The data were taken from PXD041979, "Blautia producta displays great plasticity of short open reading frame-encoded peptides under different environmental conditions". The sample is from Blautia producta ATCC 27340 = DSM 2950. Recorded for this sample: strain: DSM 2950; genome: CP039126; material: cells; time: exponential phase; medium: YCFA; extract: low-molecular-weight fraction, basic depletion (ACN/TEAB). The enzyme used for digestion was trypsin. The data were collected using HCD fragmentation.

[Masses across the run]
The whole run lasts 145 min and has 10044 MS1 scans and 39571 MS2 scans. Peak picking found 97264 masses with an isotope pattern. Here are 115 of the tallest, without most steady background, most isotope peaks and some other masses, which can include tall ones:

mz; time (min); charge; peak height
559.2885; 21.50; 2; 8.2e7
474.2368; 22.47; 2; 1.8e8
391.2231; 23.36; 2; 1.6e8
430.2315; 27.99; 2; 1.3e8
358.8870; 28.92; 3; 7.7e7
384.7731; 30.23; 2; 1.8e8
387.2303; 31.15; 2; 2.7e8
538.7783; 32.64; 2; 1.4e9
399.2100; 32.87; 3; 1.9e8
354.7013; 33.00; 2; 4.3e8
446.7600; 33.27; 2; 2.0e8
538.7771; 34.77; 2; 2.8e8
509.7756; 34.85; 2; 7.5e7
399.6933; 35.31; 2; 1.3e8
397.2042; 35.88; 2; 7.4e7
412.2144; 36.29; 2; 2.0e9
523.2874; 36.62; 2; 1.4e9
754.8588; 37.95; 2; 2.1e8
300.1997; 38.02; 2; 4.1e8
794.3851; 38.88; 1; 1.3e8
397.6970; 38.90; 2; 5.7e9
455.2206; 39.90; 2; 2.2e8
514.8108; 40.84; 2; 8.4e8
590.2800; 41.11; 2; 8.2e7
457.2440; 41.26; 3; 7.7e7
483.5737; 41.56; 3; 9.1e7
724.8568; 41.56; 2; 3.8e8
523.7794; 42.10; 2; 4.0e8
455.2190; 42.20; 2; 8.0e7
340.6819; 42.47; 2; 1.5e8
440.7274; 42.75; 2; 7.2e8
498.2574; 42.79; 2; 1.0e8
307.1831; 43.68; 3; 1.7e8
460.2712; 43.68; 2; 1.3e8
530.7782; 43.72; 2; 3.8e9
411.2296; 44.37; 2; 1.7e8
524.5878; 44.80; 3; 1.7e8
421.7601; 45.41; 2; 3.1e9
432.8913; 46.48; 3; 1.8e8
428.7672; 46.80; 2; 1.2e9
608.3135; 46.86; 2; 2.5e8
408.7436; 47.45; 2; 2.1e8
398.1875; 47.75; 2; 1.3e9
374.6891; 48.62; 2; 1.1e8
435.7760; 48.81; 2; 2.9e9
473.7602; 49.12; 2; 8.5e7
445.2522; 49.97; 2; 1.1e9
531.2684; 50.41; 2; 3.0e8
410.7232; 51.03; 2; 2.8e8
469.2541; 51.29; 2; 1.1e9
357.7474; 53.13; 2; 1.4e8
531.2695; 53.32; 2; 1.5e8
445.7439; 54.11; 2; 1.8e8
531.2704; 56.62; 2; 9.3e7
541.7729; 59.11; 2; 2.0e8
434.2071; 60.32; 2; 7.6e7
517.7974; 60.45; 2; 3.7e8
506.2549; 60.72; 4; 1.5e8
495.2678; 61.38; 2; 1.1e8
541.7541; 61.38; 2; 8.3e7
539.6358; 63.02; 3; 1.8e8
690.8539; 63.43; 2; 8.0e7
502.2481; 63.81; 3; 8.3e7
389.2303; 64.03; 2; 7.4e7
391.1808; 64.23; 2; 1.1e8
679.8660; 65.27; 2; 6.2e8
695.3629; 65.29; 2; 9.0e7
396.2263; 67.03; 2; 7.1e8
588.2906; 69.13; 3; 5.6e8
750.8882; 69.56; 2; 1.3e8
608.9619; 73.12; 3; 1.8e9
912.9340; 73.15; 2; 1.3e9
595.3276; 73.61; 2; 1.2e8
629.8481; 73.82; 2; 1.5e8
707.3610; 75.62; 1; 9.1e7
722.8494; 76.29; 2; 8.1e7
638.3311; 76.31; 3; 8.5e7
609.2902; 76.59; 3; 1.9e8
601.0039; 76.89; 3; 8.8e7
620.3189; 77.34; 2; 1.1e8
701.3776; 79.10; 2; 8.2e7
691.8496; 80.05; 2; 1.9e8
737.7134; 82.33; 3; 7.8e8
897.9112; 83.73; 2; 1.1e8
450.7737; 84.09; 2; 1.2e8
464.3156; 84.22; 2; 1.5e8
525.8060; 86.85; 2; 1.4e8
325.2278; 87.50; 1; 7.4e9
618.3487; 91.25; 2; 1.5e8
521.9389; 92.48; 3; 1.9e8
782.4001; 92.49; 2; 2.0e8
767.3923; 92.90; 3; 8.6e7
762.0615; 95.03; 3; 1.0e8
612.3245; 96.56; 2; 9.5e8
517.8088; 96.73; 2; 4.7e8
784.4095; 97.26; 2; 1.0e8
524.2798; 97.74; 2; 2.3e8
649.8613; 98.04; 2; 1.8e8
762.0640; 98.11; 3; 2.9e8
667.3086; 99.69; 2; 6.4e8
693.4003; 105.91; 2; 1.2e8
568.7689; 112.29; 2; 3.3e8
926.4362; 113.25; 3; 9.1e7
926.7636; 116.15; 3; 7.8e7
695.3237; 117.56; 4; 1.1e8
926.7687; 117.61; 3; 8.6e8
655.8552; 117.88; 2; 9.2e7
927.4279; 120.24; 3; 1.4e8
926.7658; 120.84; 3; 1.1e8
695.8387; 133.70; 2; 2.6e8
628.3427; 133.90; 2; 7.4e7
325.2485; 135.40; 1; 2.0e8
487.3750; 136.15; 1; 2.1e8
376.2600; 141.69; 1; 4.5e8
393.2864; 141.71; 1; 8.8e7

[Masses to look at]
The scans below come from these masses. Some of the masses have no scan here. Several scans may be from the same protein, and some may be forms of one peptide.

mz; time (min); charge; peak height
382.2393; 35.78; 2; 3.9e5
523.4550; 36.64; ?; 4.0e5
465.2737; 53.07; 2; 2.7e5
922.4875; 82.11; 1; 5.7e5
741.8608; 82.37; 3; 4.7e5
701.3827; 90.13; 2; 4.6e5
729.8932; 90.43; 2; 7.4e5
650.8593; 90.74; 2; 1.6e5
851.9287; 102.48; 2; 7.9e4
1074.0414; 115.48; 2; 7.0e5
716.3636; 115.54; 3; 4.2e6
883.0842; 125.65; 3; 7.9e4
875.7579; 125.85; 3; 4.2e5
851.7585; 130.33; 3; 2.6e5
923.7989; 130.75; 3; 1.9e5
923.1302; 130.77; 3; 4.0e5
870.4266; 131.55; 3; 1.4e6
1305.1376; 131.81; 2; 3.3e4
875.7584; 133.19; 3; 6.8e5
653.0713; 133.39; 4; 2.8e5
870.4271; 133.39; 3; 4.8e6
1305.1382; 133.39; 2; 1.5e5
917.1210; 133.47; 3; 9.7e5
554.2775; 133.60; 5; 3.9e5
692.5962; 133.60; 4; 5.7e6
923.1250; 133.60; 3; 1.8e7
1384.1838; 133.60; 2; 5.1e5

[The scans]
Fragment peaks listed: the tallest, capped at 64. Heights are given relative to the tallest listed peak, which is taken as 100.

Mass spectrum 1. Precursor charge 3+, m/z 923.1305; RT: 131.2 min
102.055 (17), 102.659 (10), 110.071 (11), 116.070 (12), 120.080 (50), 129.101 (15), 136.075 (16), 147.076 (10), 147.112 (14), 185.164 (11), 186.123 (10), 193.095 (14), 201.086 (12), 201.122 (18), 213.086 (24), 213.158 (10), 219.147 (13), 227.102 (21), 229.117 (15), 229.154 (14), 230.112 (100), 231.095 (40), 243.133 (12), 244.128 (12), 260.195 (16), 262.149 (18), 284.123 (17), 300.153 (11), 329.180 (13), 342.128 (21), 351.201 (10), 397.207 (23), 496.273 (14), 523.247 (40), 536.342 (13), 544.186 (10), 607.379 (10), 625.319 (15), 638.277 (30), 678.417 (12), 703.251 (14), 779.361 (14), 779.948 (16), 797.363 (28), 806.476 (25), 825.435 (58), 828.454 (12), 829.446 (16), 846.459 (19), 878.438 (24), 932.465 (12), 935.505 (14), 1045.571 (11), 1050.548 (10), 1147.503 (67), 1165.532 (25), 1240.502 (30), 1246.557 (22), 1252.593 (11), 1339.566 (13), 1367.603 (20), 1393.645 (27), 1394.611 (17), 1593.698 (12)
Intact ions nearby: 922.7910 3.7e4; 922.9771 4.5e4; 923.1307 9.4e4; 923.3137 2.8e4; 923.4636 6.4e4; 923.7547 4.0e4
Interpreted peaks: 147.112: y1 +K, 260.195: y2 +L, 536.342: y4 +YI, 607.379: y5 +A, 678.417: y6 +A, 806.476: y8 +GA, 935.505: y9 +E, 1050.548: y10 +D, 1252.593: y12 +SD, 1367.603: y13 +D, 1593.698: y15 +PE, 797.363: y15++, 846.459: b8, 129.101: y1-H2O, 828.454: b8-H2O, 829.446: b8-NH3, 186.123: a2, 102.055: imm. E, 136.075: imm. Y
Candidate: VNGSVYLLVIDPEDSDDEGAAAYILK picked at isotope +1
How sure: fairly confident

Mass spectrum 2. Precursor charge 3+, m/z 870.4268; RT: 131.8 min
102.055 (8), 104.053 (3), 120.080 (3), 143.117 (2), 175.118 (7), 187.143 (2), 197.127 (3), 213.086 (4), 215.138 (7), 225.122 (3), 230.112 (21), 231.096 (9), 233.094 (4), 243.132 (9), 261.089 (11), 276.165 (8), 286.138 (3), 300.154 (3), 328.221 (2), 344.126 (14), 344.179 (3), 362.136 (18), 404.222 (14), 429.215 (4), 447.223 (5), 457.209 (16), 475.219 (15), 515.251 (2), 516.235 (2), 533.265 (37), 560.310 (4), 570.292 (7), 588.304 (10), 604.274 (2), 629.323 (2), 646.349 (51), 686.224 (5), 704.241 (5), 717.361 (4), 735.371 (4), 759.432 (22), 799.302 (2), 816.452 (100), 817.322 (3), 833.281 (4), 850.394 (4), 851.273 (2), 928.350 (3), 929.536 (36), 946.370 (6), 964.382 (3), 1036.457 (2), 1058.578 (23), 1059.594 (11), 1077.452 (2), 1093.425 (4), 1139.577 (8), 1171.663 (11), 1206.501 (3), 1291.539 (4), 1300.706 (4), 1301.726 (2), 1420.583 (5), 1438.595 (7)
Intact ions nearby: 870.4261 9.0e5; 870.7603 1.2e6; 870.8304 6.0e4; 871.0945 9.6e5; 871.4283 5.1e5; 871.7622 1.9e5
Interpreted peaks: 175.118: y1 +R, 276.165: y2 +T, 404.222: y3 +Q, 533.265: y4 +E, 646.349: y5 +L, 759.432: y6 +I, 816.452: y7 +G, 929.536: y8 +L, 1058.578: y9 +E, 1171.663: y10 +L, 1300.706: y11 +E, 261.089: b2 +ME, 362.136: b3 +T, 475.219: b4 +I, 588.304: b5 +I, 735.371: b6 +F, 850.394: b7 +D, 1036.457: b9 +GE, 1438.595: b13, 515.251: y4-H2O, 516.235: y4-NH3, 629.323: y5-NH3, 344.126: b3-H2O, 457.209: b4-H2O, 570.292: b5-H2O, 717.361: b6-H2O, 1291.539: b12-H2O, 1420.583: b13-H2O, 233.094: a2, 447.223: a4, 560.310: a5, 187.143: int. TI-CO, 197.127: int. TI-H2O, 213.086: int. ET-H2O, 215.138: int. TI, 225.122: int. EL-H2O, 230.112: int. QT, 231.096: int. ET, 243.132: int. EL, 300.154: int. ELG, 328.221: int. TII, 344.179: int. ETI, 102.055: imm. E, 104.053: imm. M, 120.080: imm. F
Candidate: METIIFDGEDGTELELGILEQTR
How sure: confident

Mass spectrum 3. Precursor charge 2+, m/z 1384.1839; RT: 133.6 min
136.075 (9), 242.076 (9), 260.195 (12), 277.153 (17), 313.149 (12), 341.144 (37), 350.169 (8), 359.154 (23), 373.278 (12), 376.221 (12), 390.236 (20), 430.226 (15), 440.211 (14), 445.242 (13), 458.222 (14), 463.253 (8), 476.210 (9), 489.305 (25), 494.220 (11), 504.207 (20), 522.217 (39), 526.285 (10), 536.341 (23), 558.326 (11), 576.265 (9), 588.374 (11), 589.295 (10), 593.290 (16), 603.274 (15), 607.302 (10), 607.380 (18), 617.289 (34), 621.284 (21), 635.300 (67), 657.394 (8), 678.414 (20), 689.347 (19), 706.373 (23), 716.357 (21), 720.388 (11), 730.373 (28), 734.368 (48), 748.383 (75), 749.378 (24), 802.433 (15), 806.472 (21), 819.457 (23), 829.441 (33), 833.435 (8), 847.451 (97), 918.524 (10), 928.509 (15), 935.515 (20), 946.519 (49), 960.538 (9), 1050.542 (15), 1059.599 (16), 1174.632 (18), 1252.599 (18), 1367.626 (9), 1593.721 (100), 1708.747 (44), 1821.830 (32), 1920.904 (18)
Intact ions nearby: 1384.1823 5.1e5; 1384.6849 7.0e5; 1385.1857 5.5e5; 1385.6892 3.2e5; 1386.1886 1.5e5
Interpreted peaks: 260.195: y2 +LK, 373.278: y3 +I, 536.341: y4 +Y, 607.380: y5 +A, 678.414: y6 +A, 806.472: y8 +GA, 935.515: y9 +E, 1050.542: y10 +D, 1252.599: y12 +SD, 1367.626: y13 +D, 1593.721: y15 +PE, 1708.747: y16 +D, 1821.830: y17 +I, 1920.904: y18 +V, 359.154: b4, 458.222: b5 +V, 621.284: b6 +Y, 734.368: b7 +L, 847.451: b8 +L, 946.519: b9 +V, 1059.599: b10 +I, 1174.632: b11 +D, 341.144: b4-H2O, 440.211: b5-H2O, 603.274: b6-H2O, 716.357: b7-H2O, 829.441: b8-H2O, 928.509: b9-H2O, 430.226: a5, 593.290: a6, 706.373: a7, 819.457: a8, 918.524: a9, 277.153: int. YL, 350.169: int. SVY, 376.221: int. VYL, 390.236: int. YLL, 463.253: int. SVYL, 489.305: int. VYLL, 136.075: imm. Y
Candidate: VN[Deamidated]GSVYLLVIDPEDSDDEGAAAYILK
How sure: fairly confident

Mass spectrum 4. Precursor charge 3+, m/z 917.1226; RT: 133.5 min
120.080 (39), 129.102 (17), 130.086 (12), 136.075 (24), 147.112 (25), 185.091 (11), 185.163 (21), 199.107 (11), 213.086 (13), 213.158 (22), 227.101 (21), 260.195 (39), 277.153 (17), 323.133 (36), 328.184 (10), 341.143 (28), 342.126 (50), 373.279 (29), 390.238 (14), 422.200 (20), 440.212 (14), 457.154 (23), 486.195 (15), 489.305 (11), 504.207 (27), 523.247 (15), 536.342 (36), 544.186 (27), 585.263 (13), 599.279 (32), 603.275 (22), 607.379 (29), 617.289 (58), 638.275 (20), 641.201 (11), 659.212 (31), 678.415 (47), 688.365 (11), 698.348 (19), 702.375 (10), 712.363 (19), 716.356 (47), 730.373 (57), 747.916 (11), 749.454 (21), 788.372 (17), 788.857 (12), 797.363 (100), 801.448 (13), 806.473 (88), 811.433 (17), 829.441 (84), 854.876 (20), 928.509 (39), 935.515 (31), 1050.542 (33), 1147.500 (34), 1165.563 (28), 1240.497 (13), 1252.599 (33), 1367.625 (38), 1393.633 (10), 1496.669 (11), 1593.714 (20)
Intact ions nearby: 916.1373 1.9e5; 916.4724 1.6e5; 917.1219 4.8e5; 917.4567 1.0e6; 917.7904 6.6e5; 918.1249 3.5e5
Compared with scan 3, the neutral mass is about 18.01 Da lighter. Recurring here: scan 3's y5, y6, y8, y9, y10, y12, y13 and y15. Shifted by that mass: scan 3's b4 to 341.143, b5 to 440.212, b6 to 603.275, b7 to 716.356, b8 to 829.441.
Interpreted peaks: 147.112: y1 +K, 260.195: y2 +L, 373.279: y3 +I, 536.342: y4 +Y, 607.379: y5 +A, 678.415: y6 +A, 749.454: y7 +A, 806.473: y8 +G, 935.515: y9 +E, 1050.542: y10 +D, 1165.563: y11 +D, 1252.599: y12 +S, 1367.625: y13 +D, 1496.669: y14 +E, 1593.714: y15 +P, 797.363: y15++, 854.876: y16++ +D, 341.143: b4, 440.212: b5 +V, 603.275: b6 +Y, 716.356: b7 +L, 829.441: b8 +L, 928.509: b9 +V, 129.102: y1-H2O, 130.086: y1-NH3, 788.857: y15-NH3++, 323.133: b4-H2O, 422.200: b5-H2O, 585.263: b6-H2O, 698.348: b7-H2O, 811.433: b8-H2O, 688.365: a7, 801.448: a8, 185.091: int. DP-CO, 185.163: int. LV-CO, 199.107: int. PE-CO, 213.086: int. DP, 213.158: int. LV, 227.101: int. PE, 277.153: int. YL, 328.184: int. VID, 342.126: int. DPE, 390.238: int. YLL, 457.154: int. DPED, 489.305: int. VYLL, 544.186: int. PEDSD, 659.212: int. PEDSDD, 136.075: imm. Y
Candidate: VN[Ammonia-loss]GSVYLLVIDPEDSDDEGAAAYILK
How sure: leaning

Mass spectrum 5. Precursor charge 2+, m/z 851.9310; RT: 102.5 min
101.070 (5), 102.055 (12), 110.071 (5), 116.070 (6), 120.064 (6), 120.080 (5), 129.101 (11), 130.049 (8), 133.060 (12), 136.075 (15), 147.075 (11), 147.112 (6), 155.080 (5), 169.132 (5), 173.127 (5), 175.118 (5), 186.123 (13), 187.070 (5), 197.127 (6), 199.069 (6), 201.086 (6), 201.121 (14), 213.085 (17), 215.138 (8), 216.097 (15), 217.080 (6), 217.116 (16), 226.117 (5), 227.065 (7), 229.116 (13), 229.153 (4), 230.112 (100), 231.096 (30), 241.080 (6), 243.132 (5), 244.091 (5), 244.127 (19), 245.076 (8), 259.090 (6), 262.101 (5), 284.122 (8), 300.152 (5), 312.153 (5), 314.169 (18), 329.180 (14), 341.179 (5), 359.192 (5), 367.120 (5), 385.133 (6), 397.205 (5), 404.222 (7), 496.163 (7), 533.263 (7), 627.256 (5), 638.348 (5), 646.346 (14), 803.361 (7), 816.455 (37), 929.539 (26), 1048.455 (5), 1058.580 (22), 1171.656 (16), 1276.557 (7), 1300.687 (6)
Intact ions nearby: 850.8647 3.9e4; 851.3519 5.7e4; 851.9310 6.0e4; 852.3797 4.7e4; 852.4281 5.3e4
Relative to scan 2, this peptide measures about 906.41 Da lighter. The peaks in common include that scan's y3, y4, y5, y7, y8, y9, y10 and y11.
Interpreted peaks: 175.118: y1 +R, 404.222: y3 +QT, 533.263: y4 +E, 646.346: y5 +L, 816.455: y7 +GI, 929.539: y8 +L, 1058.580: y9 +E, 1171.656: y10 +L, 1300.687: y11 +E, 245.076: b2 +ED, 227.065: b2-H2O, 385.133: b4-H2O, 627.256: b6-H2O, 102.055: a1, 217.080: a2, 300.152: int. ELG, 101.070: imm. Q
Candidate: EDGTELELGILEQTR
How sure: confident

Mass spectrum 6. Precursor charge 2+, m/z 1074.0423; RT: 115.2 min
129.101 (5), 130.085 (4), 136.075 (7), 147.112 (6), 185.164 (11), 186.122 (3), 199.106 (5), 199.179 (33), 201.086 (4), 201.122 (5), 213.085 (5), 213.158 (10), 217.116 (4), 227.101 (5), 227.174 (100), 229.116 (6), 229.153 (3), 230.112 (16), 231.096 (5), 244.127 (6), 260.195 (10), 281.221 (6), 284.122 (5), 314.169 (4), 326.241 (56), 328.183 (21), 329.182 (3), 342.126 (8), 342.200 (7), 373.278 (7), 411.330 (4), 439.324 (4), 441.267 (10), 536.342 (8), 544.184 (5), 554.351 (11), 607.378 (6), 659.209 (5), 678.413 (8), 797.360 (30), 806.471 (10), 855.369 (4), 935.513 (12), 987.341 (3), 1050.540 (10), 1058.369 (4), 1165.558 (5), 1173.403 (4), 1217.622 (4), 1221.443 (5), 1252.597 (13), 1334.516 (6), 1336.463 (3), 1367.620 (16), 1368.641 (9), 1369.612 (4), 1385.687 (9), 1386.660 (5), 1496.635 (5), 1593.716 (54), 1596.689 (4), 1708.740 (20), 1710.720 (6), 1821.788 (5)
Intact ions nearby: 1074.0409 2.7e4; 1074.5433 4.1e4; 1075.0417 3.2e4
Relative to scan 3, this peptide measures about 620.28 Da lighter. Recurring here: scan 3's y6, y8, y9, y10, y12, y13, y15 and y16. Shifted by that mass: that scan's b8 to 227.174 (b2 here), b9 to 326.241 (b3 here), b10 to 439.324 (b4 here), b11 to 554.351 (b5 here).
Interpreted peaks: 147.112: y1 +K, 260.195: y2 +L, 373.278: y3 +I, 536.342: y4 +Y, 607.378: y5 +A, 678.413: y6 +A, 806.471: y8 +GA, 935.513: y9 +E, 1050.540: y10 +D, 1165.558: y11 +D, 1252.597: y12 +S, 1367.620: y13 +D, 1593.716: y15 +PE, 797.360: y15++, 1708.740: y16 +D, 227.174: b2 +LL, 326.241: b3 +V, 439.324: b4 +I, 554.351: b5 +D, 129.101: y1-H2O, 130.085: y1-NH3, 199.179: a2, 411.330: a4, 185.164: int. LV-CO, 199.106: int. PE-CO, 201.122: int. ID-CO, 213.085: int. DP, 213.158: int. LV, 227.101: int. PE, 229.116: int. ID, 328.183: int. VID, 342.126: int. DPE, 441.267: int. LVID, 544.184: int. PEDSD, 659.209: int. PEDSDD, 136.075: imm. Y
Candidate: LLVIDPEDSDDEGAAAYILK
How sure: confident

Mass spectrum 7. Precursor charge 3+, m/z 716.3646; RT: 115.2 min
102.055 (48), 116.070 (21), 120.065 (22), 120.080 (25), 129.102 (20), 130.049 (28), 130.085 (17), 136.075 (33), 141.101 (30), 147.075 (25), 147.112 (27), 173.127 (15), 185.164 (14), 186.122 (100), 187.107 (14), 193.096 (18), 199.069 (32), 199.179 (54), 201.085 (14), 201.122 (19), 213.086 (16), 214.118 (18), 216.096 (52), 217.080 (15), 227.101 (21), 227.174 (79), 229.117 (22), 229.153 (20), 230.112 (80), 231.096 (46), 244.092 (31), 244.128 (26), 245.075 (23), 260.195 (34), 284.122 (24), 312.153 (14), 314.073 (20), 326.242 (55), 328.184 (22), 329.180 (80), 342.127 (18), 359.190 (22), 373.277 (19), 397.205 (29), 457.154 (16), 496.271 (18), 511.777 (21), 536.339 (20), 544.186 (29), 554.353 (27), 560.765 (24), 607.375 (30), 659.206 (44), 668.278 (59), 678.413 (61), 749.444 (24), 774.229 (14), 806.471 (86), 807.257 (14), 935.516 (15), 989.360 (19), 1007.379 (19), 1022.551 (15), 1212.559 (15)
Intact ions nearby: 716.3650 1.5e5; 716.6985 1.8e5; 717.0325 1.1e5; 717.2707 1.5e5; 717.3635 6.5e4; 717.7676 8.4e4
Same neutral mass as scan 6, at another charge and at about the same time. The peaks in common include that scan's y1, y2, y3, y4, y5, y6, y8 and y9.
Interpreted peaks: 147.112: y1 +K, 260.195: y2 +L, 373.277: y3 +I, 536.339: y4 +Y, 607.375: y5 +A, 678.413: y6 +A, 749.444: y7 +A, 806.471: y8 +G, 935.516: y9 +E, 227.174: b2 +LL, 326.242: b3 +V, 554.353: b5 +ID, 1212.559: b11, 129.102: y1-H2O, 130.085: y1-NH3, 199.179: a2, 214.118: int. AAA, 328.184: int. VID, 342.127: int. DPE, 457.154: int. DPED, 544.186: int. PEDSD, 659.206: int. PEDSDD, 102.055: imm. E, 136.075: imm. Y
Candidate: LLVIDPEDSDDEGAAAYILK
How sure: confident

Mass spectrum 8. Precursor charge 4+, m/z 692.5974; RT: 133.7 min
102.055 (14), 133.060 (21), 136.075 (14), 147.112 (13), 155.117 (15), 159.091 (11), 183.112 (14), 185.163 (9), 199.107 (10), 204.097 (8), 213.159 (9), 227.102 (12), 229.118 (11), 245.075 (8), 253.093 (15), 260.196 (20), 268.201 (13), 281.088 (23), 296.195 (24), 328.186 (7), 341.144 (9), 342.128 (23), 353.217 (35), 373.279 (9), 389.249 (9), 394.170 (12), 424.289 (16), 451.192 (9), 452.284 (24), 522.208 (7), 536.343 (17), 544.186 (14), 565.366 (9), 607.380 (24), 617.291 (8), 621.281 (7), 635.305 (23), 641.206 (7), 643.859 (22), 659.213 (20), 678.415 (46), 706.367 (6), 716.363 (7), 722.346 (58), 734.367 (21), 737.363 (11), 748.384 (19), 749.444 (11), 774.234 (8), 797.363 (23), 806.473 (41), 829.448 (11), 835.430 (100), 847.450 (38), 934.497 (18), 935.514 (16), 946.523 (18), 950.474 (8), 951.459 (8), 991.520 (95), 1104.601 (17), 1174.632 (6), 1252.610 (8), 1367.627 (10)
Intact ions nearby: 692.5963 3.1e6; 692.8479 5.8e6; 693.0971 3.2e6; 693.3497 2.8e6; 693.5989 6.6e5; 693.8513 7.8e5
Same neutral mass as scan 3, at another charge and at about the same time. Shared peaks include scan 3's y3, y4, y5, y6, y8, y9, y12 and y13.
Interpreted peaks: 147.112: y1 +K, 260.196: y2 +L, 373.279: y3 +I, 536.343: y4 +Y, 607.380: y5 +A, 678.415: y6 +A, 806.473: y8 +GA, 935.514: y9 +E, 1252.610: y12 +SDD, 1367.627: y13 +D, 797.363: y15++ +PE, 621.281: b6, 734.367: b7 +L, 847.450: b8 +L, 946.523: b9 +V, 1174.632: b11 +ID, 341.144: b4-H2O, 342.128: b4-NH3, 716.363: b7-H2O, 829.448: b8-H2O, 328.186: int. VID, 544.186: int. PEDSD, 659.213: int. PEDSDD, 102.055: imm. E, 136.075: imm. Y
Candidate: VN[Deamidated]GSVYLLVIDPEDSDDEGAAAYILK
How sure: fairly confident

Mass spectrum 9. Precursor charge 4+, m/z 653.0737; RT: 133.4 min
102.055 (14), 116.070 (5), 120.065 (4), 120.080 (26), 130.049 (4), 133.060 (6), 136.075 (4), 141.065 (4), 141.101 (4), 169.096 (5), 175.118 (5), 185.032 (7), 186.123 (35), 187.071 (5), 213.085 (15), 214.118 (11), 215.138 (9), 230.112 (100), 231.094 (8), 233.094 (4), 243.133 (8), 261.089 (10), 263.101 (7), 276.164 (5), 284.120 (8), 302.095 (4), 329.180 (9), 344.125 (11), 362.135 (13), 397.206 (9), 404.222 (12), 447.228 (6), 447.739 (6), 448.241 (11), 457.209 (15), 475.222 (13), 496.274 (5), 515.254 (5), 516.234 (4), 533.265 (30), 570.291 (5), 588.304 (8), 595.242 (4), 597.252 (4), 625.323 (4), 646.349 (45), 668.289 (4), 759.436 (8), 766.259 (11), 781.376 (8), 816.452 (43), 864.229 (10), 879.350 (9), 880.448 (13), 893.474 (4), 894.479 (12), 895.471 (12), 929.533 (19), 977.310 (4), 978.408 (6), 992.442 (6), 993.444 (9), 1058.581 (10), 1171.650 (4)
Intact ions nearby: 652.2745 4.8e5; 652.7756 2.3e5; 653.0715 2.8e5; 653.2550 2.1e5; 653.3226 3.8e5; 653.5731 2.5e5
Same neutral mass as scan 2, at another charge, but 2 min later. The peaks in common include that scan's y3, y4, y5, y6, y7, y8, y9 and y10.
Interpreted peaks: 175.118: y1 +R, 276.164: y2 +T, 404.222: y3 +Q, 533.265: y4 +E, 646.349: y5 +L, 759.436: y6 +I, 816.452: y7 +G, 929.533: y8 +L, 1058.581: y9 +E, 1171.650: y10 +L, 880.448: y16++, 261.089: b2 +ME, 362.135: b3 +T, 475.222: b4 +I, 588.304: b5 +I, 515.254: y4-H2O, 516.234: y4-NH3, 344.125: b3-H2O, 457.209: b4-H2O, 570.291: b5-H2O, 233.094: a2, 447.228: a4, 187.071: int. GE, 215.138: int. TI, 230.112: int. QT, 243.133: int. EL, 263.101: int. FD, 302.095: int. DGE, 102.055: imm. E, 120.080: imm. F
Candidate: METIIFDGEDGTELELGILEQTR
How sure: confident

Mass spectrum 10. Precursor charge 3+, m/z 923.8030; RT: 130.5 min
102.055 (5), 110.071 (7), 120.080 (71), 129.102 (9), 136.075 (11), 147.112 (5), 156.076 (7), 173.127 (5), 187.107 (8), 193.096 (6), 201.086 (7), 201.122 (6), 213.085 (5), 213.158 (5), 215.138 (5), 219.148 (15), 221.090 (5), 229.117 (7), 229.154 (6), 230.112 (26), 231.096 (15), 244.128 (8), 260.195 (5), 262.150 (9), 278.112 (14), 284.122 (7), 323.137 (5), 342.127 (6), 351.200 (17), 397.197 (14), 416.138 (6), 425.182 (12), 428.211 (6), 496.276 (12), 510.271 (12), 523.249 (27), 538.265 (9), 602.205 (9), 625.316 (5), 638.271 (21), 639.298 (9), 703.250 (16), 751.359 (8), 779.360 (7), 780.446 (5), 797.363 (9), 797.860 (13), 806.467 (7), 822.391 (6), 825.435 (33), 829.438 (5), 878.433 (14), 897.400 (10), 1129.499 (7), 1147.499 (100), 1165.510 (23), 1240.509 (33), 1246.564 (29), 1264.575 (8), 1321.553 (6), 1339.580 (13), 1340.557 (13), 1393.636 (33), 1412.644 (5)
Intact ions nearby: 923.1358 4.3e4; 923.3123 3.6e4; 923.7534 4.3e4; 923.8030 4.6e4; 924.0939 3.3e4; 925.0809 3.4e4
Interpreted peaks: 147.112: y1 +K, 260.195: y2 +L, 806.467: y8, 797.363: y15++, 129.102: y1-H2O, 829.438: b8-NH3, 102.055: imm. E, 136.075: imm. Y, 797.860: y15++ isotope
Candidate: VNGSVYLLVIDPEDSDDEGAAAYILK picked at isotope +3
How sure: tentative
Also possible: VN[Deamidated]GSVYLLVIDPEDSDDEGAAAYILK picked at isotope +2 (doubtful)

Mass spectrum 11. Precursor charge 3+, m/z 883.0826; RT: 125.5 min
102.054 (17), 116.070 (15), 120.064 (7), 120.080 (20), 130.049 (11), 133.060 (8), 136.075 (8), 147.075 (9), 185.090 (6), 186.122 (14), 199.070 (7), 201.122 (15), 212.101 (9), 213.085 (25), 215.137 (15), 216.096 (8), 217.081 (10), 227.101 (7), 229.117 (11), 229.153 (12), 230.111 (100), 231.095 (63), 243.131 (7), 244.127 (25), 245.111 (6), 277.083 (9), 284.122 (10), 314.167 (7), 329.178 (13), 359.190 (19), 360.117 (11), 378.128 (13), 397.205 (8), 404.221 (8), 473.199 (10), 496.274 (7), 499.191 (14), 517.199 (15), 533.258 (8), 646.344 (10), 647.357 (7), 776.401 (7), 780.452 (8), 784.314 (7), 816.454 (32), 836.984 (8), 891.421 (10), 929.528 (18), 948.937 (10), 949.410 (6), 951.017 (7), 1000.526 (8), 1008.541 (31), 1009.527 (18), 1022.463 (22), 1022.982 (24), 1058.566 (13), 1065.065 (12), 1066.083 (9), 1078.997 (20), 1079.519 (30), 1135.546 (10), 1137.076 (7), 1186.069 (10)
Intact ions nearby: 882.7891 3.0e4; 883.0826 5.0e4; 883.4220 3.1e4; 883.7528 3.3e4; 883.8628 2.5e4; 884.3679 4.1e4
Compared with scan 9, the neutral mass is about 37.96 Da heavier. Recurring here: scan 9's y3, y4, y5, y7, y8 and y9.
Interpreted peaks: 404.221: y3 +QTR, 533.258: y4 +E, 646.344: y5 +L, 816.454: y7 +GI, 929.528: y8 +L, 1058.566: y9 +E, 891.421: y16++, 948.937: y17++ +D, 1022.463: y18++ +F, 1078.997: y19++ +I, 1135.546: y20++ +I, 1186.069: y21++ +T, 277.083: b2 +M[Oxidation]E, 378.128: b3 +T, 213.085: b2-CH4SO, 360.117: b3-H2O, 473.199: b4-H2O, 102.054: imm. E, 120.080: imm. F
Candidate: M[Oxidation]ETIIFDGEDGTELELGILEQTR with a sodium ion in place of a proton (+21.982 Da); the site is not settled
How sure: fairly confident

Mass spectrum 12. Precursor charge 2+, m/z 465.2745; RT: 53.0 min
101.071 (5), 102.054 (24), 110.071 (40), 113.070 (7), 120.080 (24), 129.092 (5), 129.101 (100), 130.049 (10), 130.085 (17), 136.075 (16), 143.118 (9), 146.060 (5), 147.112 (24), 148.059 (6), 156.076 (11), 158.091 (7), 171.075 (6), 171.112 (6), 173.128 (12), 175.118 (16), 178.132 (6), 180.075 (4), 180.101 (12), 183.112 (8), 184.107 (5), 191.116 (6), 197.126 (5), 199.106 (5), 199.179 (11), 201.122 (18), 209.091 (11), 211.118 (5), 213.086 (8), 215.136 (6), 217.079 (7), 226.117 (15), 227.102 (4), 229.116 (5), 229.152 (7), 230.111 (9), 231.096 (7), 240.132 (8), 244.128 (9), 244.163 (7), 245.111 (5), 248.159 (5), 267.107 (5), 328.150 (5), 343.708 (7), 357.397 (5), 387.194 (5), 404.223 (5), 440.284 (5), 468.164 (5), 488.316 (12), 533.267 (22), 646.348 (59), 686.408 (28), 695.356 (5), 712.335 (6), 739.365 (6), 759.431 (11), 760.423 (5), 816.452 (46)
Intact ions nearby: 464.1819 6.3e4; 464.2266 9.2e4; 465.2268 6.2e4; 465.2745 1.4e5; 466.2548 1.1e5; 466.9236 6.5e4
Relative to scan 5, this peptide measures about 773.31 Da lighter. Shared peaks include that scan's y1, y3, y4, y5 and y7.
Interpreted peaks: 175.118: y1 +R, 404.223: y3 +QT, 533.267: y4 +E, 646.348: y5 +L, 759.431: y6 +I, 816.452: y7 +G, 171.112: b2 +LG, 158.091: y1-NH3, 387.194: y3-NH3, 143.118: a2, 101.071: imm. Q, 102.054: imm. E
Candidate: LGILEQTR
How sure: confident

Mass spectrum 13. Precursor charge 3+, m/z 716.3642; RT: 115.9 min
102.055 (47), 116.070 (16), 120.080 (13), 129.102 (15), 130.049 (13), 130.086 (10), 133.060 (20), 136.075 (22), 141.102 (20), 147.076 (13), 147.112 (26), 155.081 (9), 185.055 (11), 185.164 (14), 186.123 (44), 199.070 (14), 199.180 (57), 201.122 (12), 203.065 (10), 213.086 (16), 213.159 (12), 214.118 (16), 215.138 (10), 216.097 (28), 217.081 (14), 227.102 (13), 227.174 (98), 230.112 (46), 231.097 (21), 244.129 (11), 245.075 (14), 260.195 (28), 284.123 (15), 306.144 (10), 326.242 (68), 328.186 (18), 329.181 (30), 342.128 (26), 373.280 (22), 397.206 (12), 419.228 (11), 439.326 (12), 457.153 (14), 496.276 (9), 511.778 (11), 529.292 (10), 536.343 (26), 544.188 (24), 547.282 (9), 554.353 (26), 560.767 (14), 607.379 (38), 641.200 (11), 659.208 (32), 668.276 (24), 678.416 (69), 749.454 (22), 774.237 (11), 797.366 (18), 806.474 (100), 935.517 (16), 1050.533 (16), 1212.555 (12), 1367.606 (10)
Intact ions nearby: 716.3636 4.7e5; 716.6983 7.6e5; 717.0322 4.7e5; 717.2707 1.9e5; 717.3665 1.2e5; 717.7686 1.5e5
The same neutral mass as scan 6, in a different charge state. Shared peaks include scan 6's y3, y4, y5, y6, y8, y9, y10 and y15++.
Interpreted peaks: 147.112: y1 +K, 260.195: y2 +L, 373.280: y3 +I, 536.343: y4 +Y, 607.379: y5 +A, 678.416: y6 +A, 749.454: y7 +A, 806.474: y8 +G, 935.517: y9 +E, 1050.533: y10 +D, 797.366: y15++, 227.174: b2 +LL, 326.242: b3 +V, 439.326: b4 +I, 554.353: b5 +D, 1212.555: b11, 129.102: y1-H2O, 130.086: y1-NH3, 199.180: a2, 185.055: int. DS-H2O, 185.164: int. LV-CO, 203.065: int. DS, 213.086: int. DP, 213.159: int. LV, 214.118: int. AAA, 217.081: int. ED-CO, 227.102: int. PE, 245.075: int. ED, 306.144: int. AAY, 328.186: int. VID, 342.128: int. DPE, 419.228: int. AAYI, 457.153: int. DPED, 544.188: int. PEDSD, 659.208: int. PEDSDD, 102.055: imm. E, 136.075: imm. Y
Candidate: LLVIDPEDSDDEGAAAYILK
How sure: confident

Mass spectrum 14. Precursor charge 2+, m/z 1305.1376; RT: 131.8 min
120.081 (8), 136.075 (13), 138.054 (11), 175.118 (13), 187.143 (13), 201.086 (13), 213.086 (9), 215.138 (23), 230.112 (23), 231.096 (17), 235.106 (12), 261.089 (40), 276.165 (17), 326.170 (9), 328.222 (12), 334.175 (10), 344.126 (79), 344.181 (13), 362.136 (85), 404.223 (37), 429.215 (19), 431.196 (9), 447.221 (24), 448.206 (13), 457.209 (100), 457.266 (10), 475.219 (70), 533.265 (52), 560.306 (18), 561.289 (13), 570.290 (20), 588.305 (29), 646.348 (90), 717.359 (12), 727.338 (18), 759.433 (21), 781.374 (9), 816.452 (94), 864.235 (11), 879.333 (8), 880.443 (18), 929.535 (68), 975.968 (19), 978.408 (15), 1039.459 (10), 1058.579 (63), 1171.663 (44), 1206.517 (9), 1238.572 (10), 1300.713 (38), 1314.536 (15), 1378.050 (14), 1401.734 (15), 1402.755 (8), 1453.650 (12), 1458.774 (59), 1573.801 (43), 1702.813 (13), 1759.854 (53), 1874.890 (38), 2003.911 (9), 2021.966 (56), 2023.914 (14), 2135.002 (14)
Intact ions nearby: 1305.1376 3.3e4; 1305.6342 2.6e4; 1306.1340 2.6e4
Same neutral mass as scan 2, in a different charge state and at about the same time. Recurring here: that scan's y4, y5, y6, y7, y8, y9, y10 and y11.
Interpreted peaks: 175.118: y1 +R, 276.165: y2 +T, 404.223: y3 +Q, 533.265: y4 +E, 646.348: y5 +L, 759.433: y6 +I, 816.452: y7 +G, 929.535: y8 +L, 1058.579: y9 +E, 1171.663: y10 +L, 1300.713: y11 +E, 1458.774: y13 +GT, 1573.801: y14 +D, 1759.854: y16 +GE, 880.443: y16++, 1874.890: y17 +D, 2021.966: y18 +F, 261.089: b2 +ME, 362.136: b3 +T, 475.219: b4 +I, 588.305: b5 +I, 344.126: b3-H2O, 457.209: b4-H2O, 570.290: b5-H2O, 717.359: b6-H2O, 560.306: a5, 187.143: int. TI-CO, 213.086: int. ET-H2O, 215.138: int. TI, 230.112: int. QT, 231.096: int. ET, 326.170: int. ETI-H2O, 328.222: int. TII, 344.181: int. ETI, 457.266: int. ETII, 120.081: imm. F
Candidate: METIIFDGEDGTELELGILEQTR
How sure: confident

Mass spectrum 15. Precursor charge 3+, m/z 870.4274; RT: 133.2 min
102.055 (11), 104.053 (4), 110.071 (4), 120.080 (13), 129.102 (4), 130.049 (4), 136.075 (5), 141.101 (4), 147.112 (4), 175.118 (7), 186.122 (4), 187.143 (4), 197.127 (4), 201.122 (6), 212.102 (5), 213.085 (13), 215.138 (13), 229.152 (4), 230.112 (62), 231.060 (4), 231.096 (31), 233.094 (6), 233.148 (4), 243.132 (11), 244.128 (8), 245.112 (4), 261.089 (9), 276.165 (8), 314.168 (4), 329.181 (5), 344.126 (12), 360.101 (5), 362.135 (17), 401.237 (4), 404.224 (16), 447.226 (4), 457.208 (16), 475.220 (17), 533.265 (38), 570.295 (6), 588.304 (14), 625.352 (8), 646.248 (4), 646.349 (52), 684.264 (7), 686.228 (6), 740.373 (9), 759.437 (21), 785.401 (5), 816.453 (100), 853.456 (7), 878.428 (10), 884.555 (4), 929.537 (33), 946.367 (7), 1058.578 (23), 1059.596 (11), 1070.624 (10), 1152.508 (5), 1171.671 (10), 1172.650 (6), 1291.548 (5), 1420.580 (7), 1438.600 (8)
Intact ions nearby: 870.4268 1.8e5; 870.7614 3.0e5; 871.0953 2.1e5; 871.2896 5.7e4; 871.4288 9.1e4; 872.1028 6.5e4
The same neutral mass as scan 14, at another charge. Shared peaks include scan 14's y3, y4, y5, y6, y7, y8, y9 and y10.
Interpreted peaks: 175.118: y1 +R, 276.165: y2 +T, 404.224: y3 +Q, 533.265: y4 +E, 646.349: y5 +L, 759.437: y6 +I, 816.453: y7 +G, 929.537: y8 +L, 1058.578: y9 +E, 1171.671: y10 +L, 261.089: b2 +ME, 362.135: b3 +T, 475.220: b4 +I, 588.304: b5 +I, 1438.600: b13, 344.126: b3-H2O, 457.208: b4-H2O, 570.295: b5-H2O, 1291.548: b12-H2O, 1420.580: b13-H2O, 233.094: a2, 447.226: a4, 187.143: int. TI-CO, 197.127: int. TI-H2O, 212.102: int. QT-H2O, 213.085: int. ET-H2O, 215.138: int. TI, 230.112: int. QT, 231.096: int. ET, 243.132: int. EL, 102.055: imm. E, 104.053: imm. M, 120.080: imm. F
Candidate: METIIFDGEDGTELELGILEQTR
How sure: confident

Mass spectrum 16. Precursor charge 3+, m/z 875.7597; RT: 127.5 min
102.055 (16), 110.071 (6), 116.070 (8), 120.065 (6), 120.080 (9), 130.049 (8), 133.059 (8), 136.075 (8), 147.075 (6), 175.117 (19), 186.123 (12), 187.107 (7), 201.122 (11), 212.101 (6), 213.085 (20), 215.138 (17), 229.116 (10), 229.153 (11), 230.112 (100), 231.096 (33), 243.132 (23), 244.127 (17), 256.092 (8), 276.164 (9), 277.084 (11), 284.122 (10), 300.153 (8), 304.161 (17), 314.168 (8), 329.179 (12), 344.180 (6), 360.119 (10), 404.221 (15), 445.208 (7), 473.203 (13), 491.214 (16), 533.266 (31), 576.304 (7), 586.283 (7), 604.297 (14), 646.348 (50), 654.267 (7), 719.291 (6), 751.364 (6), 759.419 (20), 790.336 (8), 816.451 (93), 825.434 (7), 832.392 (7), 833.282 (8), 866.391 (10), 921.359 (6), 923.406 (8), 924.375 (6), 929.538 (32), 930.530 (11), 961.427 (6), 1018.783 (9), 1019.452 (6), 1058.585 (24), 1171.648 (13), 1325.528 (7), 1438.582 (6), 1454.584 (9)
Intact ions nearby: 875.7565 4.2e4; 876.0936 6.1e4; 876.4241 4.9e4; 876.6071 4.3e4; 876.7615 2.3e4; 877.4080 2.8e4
Compared with scan 9, the neutral mass is about 15.99 Da heavier. Recurring here: scan 9's y2, y3, y4, y5, y7, y8, y9 and y10. Moved by the same mass: that scan's b2 to 277.084, b4 to 491.214, b5 to 604.297.
Interpreted peaks: 175.117: y1 +R, 276.164: y2 +T, 404.221: y3 +Q, 533.266: y4 +E, 646.348: y5 +L, 816.451: y7 +GI, 929.538: y8 +L, 1058.585: y9 +E, 1171.648: y10 +L, 277.084: b2 +M[Oxidation]E, 491.214: b4 +TI, 604.297: b5 +I, 751.364: b6 +F, 866.391: b7 +D, 923.406: b8 +G, 1454.584: b13, 213.085: b2-CH4SO, 360.119: b3-H2O, 473.203: b4-H2O, 586.283: b5-H2O, 576.304: a5, 212.101: int. QT-H2O, 215.138: int. TI, 230.112: int. QT, 231.096: int. ET, 243.132: int. EL, 300.153: int. ELG, 344.180: int. ETI, 102.055: imm. E, 120.080: imm. F
Candidate: M[Oxidation]ETIIFDGEDGTELELGILEQTR
How sure: confident

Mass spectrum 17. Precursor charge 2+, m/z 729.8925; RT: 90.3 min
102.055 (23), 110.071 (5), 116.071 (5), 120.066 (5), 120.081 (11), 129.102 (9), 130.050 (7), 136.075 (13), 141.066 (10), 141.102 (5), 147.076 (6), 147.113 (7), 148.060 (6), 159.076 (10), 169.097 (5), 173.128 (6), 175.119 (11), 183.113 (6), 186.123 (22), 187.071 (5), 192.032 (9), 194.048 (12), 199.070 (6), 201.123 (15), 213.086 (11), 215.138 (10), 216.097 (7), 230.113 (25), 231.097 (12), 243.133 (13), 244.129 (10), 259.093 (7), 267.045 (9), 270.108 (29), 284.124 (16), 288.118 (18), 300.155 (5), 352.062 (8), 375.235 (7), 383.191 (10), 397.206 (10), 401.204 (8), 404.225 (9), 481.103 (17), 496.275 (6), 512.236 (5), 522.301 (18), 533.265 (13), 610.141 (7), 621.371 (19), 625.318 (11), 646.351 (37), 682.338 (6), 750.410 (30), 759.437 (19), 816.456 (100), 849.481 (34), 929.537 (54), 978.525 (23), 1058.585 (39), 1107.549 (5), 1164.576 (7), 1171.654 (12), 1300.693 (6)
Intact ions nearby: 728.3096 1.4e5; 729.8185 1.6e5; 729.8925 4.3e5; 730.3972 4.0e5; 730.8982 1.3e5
Relative to scan 5, this peptide measures about 244.08 Da lighter. Recurring here: that scan's y3, y4, y5, y7, y8, y9, y10 and y11.
Interpreted peaks: 175.119: y1 +R, 404.225: y3 +QT, 533.265: y4 +E, 646.351: y5 +L, 759.437: y6 +I, 816.456: y7 +G, 929.537: y8 +L, 1058.585: y9 +E, 1171.654: y10 +L, 1300.693: y11 +E, 159.076: b2 +GT, 288.118: b3 +E, 401.204: b4 +L, 141.066: b2-H2O, 270.108: b3-H2O, 383.191: b4-H2O, 512.236: b5-H2O, 625.318: b6-H2O, 682.338: b7-H2O, 213.086: int. TE-H2O, 215.138: int. EL-CO, 230.113: int. QT, 231.097: int. TE, 243.133: int. EL, 300.155: int. ELG, 102.055: imm. E
Candidate: GTELELGILEQTR
How sure: confident

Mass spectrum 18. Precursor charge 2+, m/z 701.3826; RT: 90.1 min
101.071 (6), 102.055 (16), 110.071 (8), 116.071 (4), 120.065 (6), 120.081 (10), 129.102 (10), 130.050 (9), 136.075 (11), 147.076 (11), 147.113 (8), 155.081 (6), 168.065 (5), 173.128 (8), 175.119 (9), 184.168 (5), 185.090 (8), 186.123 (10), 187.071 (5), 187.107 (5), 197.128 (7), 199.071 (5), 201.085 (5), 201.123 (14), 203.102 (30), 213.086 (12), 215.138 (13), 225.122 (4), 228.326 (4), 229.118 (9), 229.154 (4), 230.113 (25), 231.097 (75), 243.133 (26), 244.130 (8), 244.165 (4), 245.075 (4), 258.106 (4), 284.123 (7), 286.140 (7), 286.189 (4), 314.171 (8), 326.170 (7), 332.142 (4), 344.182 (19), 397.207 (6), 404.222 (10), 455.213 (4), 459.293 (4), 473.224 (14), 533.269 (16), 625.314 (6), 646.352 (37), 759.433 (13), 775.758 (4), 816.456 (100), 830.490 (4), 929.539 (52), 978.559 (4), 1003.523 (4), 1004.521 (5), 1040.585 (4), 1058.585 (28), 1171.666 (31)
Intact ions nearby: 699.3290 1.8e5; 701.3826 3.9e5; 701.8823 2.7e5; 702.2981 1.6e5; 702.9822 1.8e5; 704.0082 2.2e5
Relative to scan 17, the neutral mass is about 57.02 Da lighter. The peaks in common include that scan's y3, y4, y5, y6, y7, y8, y9 and y10. Shifted by that mass: scan 17's b3 to 231.097 (b2 here), b4 to 344.182 (b3 here).
Interpreted peaks: 175.119: y1 +R, 404.222: y3 +QT, 533.269: y4 +E, 646.352: y5 +L, 759.433: y6 +I, 816.456: y7 +G, 929.539: y8 +L, 1058.585: y9 +E, 1171.666: y10 +L, 231.097: b2 +TE, 344.182: b3 +L, 473.224: b4 +E, 213.086: b2-H2O, 326.170: b3-H2O, 455.213: b4-H2O, 625.314: b6-H2O, 203.102: a2, 215.138: int. EL-CO, 225.122: int. EL-H2O, 230.113: int. QT, 243.133: int. EL, 258.106: int. EQ, 101.071: imm. Q, 102.055: imm. E
Candidate: TELELGILEQTR
How sure: confident

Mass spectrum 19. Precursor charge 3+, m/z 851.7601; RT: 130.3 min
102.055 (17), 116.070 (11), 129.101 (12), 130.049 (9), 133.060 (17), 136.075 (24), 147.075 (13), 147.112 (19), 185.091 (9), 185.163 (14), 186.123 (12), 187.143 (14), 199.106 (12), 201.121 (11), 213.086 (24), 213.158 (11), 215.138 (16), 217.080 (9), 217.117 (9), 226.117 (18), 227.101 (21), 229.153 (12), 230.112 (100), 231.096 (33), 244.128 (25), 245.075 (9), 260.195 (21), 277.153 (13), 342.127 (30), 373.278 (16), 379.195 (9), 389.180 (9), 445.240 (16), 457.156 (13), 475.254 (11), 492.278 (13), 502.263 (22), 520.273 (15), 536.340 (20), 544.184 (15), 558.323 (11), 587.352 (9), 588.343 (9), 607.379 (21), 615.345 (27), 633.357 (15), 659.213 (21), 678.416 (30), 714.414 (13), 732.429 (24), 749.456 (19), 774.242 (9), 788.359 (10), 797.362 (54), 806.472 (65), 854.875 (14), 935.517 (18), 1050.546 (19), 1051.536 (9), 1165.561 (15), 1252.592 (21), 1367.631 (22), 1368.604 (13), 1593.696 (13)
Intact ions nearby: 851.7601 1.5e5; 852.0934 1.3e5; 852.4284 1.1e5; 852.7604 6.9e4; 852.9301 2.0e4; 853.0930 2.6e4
Against scan 7, this peptide measures about 406.19 Da heavier. The peaks in common include that scan's y2, y3, y4, y5, y6, y7, y8 and y9. Shifted by that mass: scan 7's b2 to 633.357 (b6 here), b3 to 732.429 (b7 here).
Interpreted peaks: 147.112: y1 +K, 260.195: y2 +L, 373.278: y3 +I, 187.143: y3++, 536.340: y4 +Y, 607.379: y5 +A, 678.416: y6 +A, 749.456: y7 +A, 806.472: y8 +G, 935.517: y9 +E, 1050.546: y10 +D, 1165.561: y11 +D, 1252.592: y12 +S, 1367.631: y13 +D, 797.362: y15++ +PE, 854.875: y16++ +D, 244.128: b3 +GSV, 520.273: b5 +YL, 633.357: b6 +L, 732.429: b7 +V, 129.101: y1-H2O, 788.359: y15-H2O++, 226.117: b3-H2O, 389.180: b4-H2O, 502.263: b5-H2O, 615.345: b6-H2O, 714.414: b7-H2O, 492.278: a5, 185.091: int. DP-CO, 185.163: int. LV-CO, 199.106: int. PE-CO, 213.086: int. DP, 213.158: int. LV, 217.080: int. ED-CO, 227.101: int. PE, 245.075: int. ED, 277.153: int. YL, 342.127: int. DPE, 457.156: int. DPED, 544.184: int. PEDSD, 659.213: int. PEDSDD, 102.055: imm. E, 136.075: imm. Y
Candidate: GSVYLLVIDPEDSDDEGAAAYILK
How sure: confident

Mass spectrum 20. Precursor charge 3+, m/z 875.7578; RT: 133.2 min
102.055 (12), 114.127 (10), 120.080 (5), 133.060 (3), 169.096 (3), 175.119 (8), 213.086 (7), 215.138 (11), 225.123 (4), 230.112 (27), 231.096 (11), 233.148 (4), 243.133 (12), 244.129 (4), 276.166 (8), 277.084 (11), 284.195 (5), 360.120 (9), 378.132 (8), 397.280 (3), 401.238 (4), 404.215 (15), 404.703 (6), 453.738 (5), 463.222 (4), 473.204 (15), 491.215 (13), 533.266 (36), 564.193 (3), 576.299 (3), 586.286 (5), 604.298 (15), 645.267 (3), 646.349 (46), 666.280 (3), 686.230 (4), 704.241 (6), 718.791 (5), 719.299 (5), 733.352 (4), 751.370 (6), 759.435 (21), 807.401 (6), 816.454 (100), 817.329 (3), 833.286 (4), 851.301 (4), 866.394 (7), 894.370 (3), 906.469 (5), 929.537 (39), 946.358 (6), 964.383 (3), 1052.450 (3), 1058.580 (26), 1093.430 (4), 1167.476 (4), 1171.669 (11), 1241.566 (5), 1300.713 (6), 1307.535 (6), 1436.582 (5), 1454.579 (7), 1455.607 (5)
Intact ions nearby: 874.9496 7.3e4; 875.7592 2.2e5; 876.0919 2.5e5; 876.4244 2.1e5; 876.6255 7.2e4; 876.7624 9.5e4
Same precursor as scan 16, but 6 min later. The peaks in common include scan 16's y1, y2, y4, y5, y7, y8, y9 and y10.
Interpreted peaks: 175.119: y1 +R, 276.166: y2 +T, 533.266: y4 +EQ, 646.349: y5 +L, 759.435: y6 +I, 816.454: y7 +G, 929.537: y8 +L, 1058.580: y9 +E, 1171.669: y10 +L, 1300.713: y11 +E, 277.084: b2 +M[Oxidation]E, 378.132: b3 +T, 491.215: b4 +I, 604.298: b5 +I, 751.370: b6 +F, 866.394: b7 +D, 1052.450: b9 +GE, 1167.476: b10 +D, 213.086: b2-CH4SO, 360.120: b3-H2O, 473.204: b4-H2O, 586.286: b5-H2O, 733.352: b6-H2O, 1307.535: b12-H2O, 1436.582: b13-H2O, 463.222: a4, 215.138: int. TI, 225.123: int. EL-H2O, 230.112: int. QT, 231.096: int. ET, 243.133: int. EL, 284.195: int. LGI, 397.280: int. LGIL, 102.055: imm. E, 120.080: imm. F
Candidate: M[Oxidation]ETIIFDGEDGTELELGILEQTR
How sure: confident

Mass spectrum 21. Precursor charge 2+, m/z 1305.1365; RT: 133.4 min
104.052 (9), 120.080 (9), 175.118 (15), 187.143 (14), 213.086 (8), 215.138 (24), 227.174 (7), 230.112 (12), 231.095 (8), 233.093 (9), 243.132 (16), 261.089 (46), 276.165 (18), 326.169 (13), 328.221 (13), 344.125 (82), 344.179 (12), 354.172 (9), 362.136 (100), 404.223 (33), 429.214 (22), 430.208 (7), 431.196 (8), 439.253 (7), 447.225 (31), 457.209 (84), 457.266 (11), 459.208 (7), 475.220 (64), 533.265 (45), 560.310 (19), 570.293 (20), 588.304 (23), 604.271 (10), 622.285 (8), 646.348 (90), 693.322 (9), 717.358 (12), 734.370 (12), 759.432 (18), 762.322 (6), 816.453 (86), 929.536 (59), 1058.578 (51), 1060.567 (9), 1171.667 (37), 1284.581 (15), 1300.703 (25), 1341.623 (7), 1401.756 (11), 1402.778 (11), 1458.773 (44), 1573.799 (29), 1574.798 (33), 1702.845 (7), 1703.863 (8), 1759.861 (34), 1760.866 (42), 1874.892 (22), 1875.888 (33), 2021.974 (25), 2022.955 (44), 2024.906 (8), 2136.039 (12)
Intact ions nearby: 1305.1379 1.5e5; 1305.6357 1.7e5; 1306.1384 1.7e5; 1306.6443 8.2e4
Same neutral mass as scan 2, in a different charge state, but 2 min later. The peaks in common include that scan's y4, y5, y6, y7, y8, y9, y10 and y11.
Interpreted peaks: 175.118: y1 +R, 276.165: y2 +T, 404.223: y3 +Q, 533.265: y4 +E, 646.348: y5 +L, 759.432: y6 +I, 816.453: y7 +G, 929.536: y8 +L, 1058.578: y9 +E, 1171.667: y10 +L, 1300.703: y11 +E, 1401.756: y12 +T, 1458.773: y13 +G, 1573.799: y14 +D, 1702.845: y15 +E, 1759.861: y16 +G, 1874.892: y17 +D, 261.089: b2 +ME, 362.136: b3 +T, 475.220: b4 +I, 588.304: b5 +I, 344.125: b3-H2O, 457.209: b4-H2O, 570.293: b5-H2O, 717.358: b6-H2O, 233.093: a2, 447.225: a4, 560.310: a5, 187.143: int. TI-CO, 213.086: int. ET-H2O, 215.138: int. TI, 227.174: int. II, 230.112: int. QT, 231.095: int. ET, 243.132: int. EL, 326.169: int. ETI-H2O, 328.221: int. TII, 344.179: int. ETI, 457.266: int. ETII, 104.052: imm. M, 120.080: imm. F, 1574.798: y14 isotope, 1703.863: y15 isotope, 1760.866: y16 isotope, 1875.888: y17 isotope
Candidate: METIIFDGEDGTELELGILEQTR
How sure: confident

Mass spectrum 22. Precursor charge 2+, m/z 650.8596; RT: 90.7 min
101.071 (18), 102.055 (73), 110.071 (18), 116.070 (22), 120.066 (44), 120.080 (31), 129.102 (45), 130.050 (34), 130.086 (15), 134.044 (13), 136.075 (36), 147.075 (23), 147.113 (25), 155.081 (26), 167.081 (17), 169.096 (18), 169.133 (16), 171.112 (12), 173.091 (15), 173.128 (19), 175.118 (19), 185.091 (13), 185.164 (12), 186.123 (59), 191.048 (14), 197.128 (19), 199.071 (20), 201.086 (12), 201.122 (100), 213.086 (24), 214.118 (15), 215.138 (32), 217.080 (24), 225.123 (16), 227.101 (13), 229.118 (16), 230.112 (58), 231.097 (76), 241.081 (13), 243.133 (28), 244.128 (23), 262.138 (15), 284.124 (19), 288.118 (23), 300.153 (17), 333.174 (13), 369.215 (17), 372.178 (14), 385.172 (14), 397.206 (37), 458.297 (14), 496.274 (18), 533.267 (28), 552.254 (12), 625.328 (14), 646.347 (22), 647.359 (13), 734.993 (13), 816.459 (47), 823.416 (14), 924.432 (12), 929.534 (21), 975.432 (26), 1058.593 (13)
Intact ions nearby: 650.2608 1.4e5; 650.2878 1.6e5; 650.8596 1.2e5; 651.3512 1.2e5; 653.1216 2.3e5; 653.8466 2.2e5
Relative to scan 18, the neutral mass is about 101.05 Da lighter. Shared peaks include scan 18's y1, y4, y5, y7, y8 and y9. Shifted by that mass: that scan's b3 to 243.133 (b2 here), b4 to 372.178 (b3 here).
Interpreted peaks: 175.118: y1 +R, 533.267: y4 +EQT, 646.347: y5 +L, 816.459: y7 +GI, 929.534: y8 +L, 1058.593: y9 +E, 243.133: b2 +EL, 372.178: b3 +E, 225.123: b2-H2O, 102.055: a1, 215.138: a2, 300.153: int. ELG, 101.071: imm. Q
Candidate: ELELGILEQTR
How sure: confident

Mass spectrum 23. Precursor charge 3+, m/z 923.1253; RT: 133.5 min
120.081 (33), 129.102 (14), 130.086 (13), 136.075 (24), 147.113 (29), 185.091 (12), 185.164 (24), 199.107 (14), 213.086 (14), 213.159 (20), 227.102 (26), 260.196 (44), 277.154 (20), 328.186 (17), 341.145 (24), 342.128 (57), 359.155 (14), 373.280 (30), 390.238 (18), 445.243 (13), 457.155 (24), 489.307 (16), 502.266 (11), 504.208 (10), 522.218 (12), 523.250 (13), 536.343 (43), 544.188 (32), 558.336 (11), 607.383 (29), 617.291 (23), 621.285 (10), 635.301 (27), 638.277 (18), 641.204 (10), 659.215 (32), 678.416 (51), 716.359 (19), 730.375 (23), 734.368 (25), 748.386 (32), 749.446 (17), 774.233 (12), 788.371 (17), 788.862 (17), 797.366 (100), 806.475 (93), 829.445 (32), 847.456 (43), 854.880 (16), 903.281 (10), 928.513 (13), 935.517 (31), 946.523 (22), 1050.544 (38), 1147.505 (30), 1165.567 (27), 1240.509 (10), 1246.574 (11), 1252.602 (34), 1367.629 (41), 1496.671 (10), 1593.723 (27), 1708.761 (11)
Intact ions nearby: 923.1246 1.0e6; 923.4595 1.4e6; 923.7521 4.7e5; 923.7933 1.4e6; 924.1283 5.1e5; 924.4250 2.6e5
Same neutral mass as scan 3, at another charge and at about the same time. Recurring here: scan 3's y6, y8, y9, y10, y12, y13, y15 and y16.
Interpreted peaks: 147.113: y1 +K, 260.196: y2 +L, 373.280: y3 +I, 536.343: y4 +Y, 607.383: y5 +A, 678.416: y6 +A, 749.446: y7 +A, 806.475: y8 +G, 935.517: y9 +E, 1050.544: y10 +D, 1165.567: y11 +D, 1252.602: y12 +S, 1367.629: y13 +D, 1496.671: y14 +E, 1593.723: y15 +P, 797.366: y15++, 1708.761: y16 +D, 854.880: y16++, 359.155: b4, 621.285: b6 +VY, 734.368: b7 +L, 847.456: b8 +L, 946.523: b9 +V, 129.102: y1-H2O, 130.086: y1-NH3, 341.145: b4-H2O, 342.128: b4-NH3, 716.359: b7-H2O, 829.445: b8-H2O, 928.513: b9-H2O, 185.091: int. DP-CO, 185.164: int. LV-CO, 199.107: int. PE-CO, 213.086: int. DP, 213.159: int. LV, 227.102: int. PE, 277.154: int. YL, 328.186: int. VID, 390.238: int. YLL, 457.155: int. DPED, 489.307: int. VYLL, 544.188: int. PEDSD, 659.215: int. PEDSDD, 136.075: imm. Y
Candidate: VN[Deamidated]GSVYLLVIDPEDSDDEGAAAYILK
How sure: fairly confident
Also possible: VN[Deamidated]GSYVLLVIDPEDSDDEGAAAYILK (doubtful)

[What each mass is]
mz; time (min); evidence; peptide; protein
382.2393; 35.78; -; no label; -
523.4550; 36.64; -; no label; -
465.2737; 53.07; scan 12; LGILEQTR; DUF1292 domain-containing protein (A0ABX6JC28)
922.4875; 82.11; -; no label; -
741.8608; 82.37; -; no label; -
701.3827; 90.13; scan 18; TELELGILEQTR; DUF1292 domain-containing protein (A0ABX6JC28)
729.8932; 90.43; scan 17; GTELELGILEQTR; DUF1292 domain-containing protein (A0ABX6JC28)
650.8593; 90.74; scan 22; ELELGILEQTR; DUF1292 domain-containing protein (A0ABX6JC28)
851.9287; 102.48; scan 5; EDGTELELGILEQTR; DUF1292 domain-containing protein (A0ABX6JC28)
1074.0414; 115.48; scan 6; LLVIDPEDSDDEGAAAYILK; DUF1292 domain-containing protein (A0ABX6JC28)
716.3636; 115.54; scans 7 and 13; LLVIDPEDSDDEGAAAYILK; DUF1292 domain-containing protein (A0ABX6JC28)
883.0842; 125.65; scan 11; M[Oxidation]ETIIFDGEDGTELELGILEQTR with a sodium ion in place of a proton (+21.982 Da) (unlocalised); DUF1292 domain-containing protein (A0ABX6JC28)
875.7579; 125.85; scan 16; M[Oxidation]ETIIFDGEDGTELELGILEQTR; DUF1292 domain-containing protein (A0ABX6JC28)
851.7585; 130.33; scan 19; GSVYLLVIDPEDSDDEGAAAYILK; DUF1292 domain-containing protein (A0ABX6JC28)
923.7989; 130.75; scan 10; VNGSVYLLVIDPEDSDDEGAAAYILK picked at isotope +3 (only a guess); DUF1292 domain-containing protein (A0ABX6JC28), if the peptide is right
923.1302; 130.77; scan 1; VNGSVYLLVIDPEDSDDEGAAAYILK picked at isotope +1; DUF1292 domain-containing protein (A0ABX6JC28)
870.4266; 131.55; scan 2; METIIFDGEDGTELELGILEQTR; DUF1292 domain-containing protein (A0ABX6JC28)
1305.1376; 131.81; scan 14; METIIFDGEDGTELELGILEQTR; DUF1292 domain-containing protein (A0ABX6JC28)
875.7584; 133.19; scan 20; M[Oxidation]ETIIFDGEDGTELELGILEQTR; DUF1292 domain-containing protein (A0ABX6JC28)
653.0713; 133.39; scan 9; METIIFDGEDGTELELGILEQTR; DUF1292 domain-containing protein (A0ABX6JC28)
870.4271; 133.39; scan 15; METIIFDGEDGTELELGILEQTR; DUF1292 domain-containing protein (A0ABX6JC28)
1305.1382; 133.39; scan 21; METIIFDGEDGTELELGILEQTR; DUF1292 domain-containing protein (A0ABX6JC28)
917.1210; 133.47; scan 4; VN[Ammonia-loss]GSVYLLVIDPEDSDDEGAAAYILK (uncertain); DUF1292 domain-containing protein (A0ABX6JC28), if the peptide is right
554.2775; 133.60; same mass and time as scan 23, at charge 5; VN[Deamidated]GSVYLLVIDPEDSDDEGAAAYILK; DUF1292 domain-containing protein (A0ABX6JC28)
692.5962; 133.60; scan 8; VN[Deamidated]GSVYLLVIDPEDSDDEGAAAYILK; DUF1292 domain-containing protein (A0ABX6JC28)
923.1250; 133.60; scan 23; VN[Deamidated]GSVYLLVIDPEDSDDEGAAAYILK; DUF1292 domain-containing protein (A0ABX6JC28)
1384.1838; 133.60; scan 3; VN[Deamidated]GSVYLLVIDPEDSDDEGAAAYILK; DUF1292 domain-containing protein (A0ABX6JC28)

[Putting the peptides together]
- Scans 1, 2, 3, 5, 6, 7, 8, 9, 11, 12, 13, 14, 15, 16, 17, 18, 19, 20, 21, 22 and 23: 9 peptides of DUF1292 domain-containing protein (GXM18_20590, A0ABX6JC28). These scans cover residues 1-49 of its 88 residues. Scans 4 and 10 may belong here too.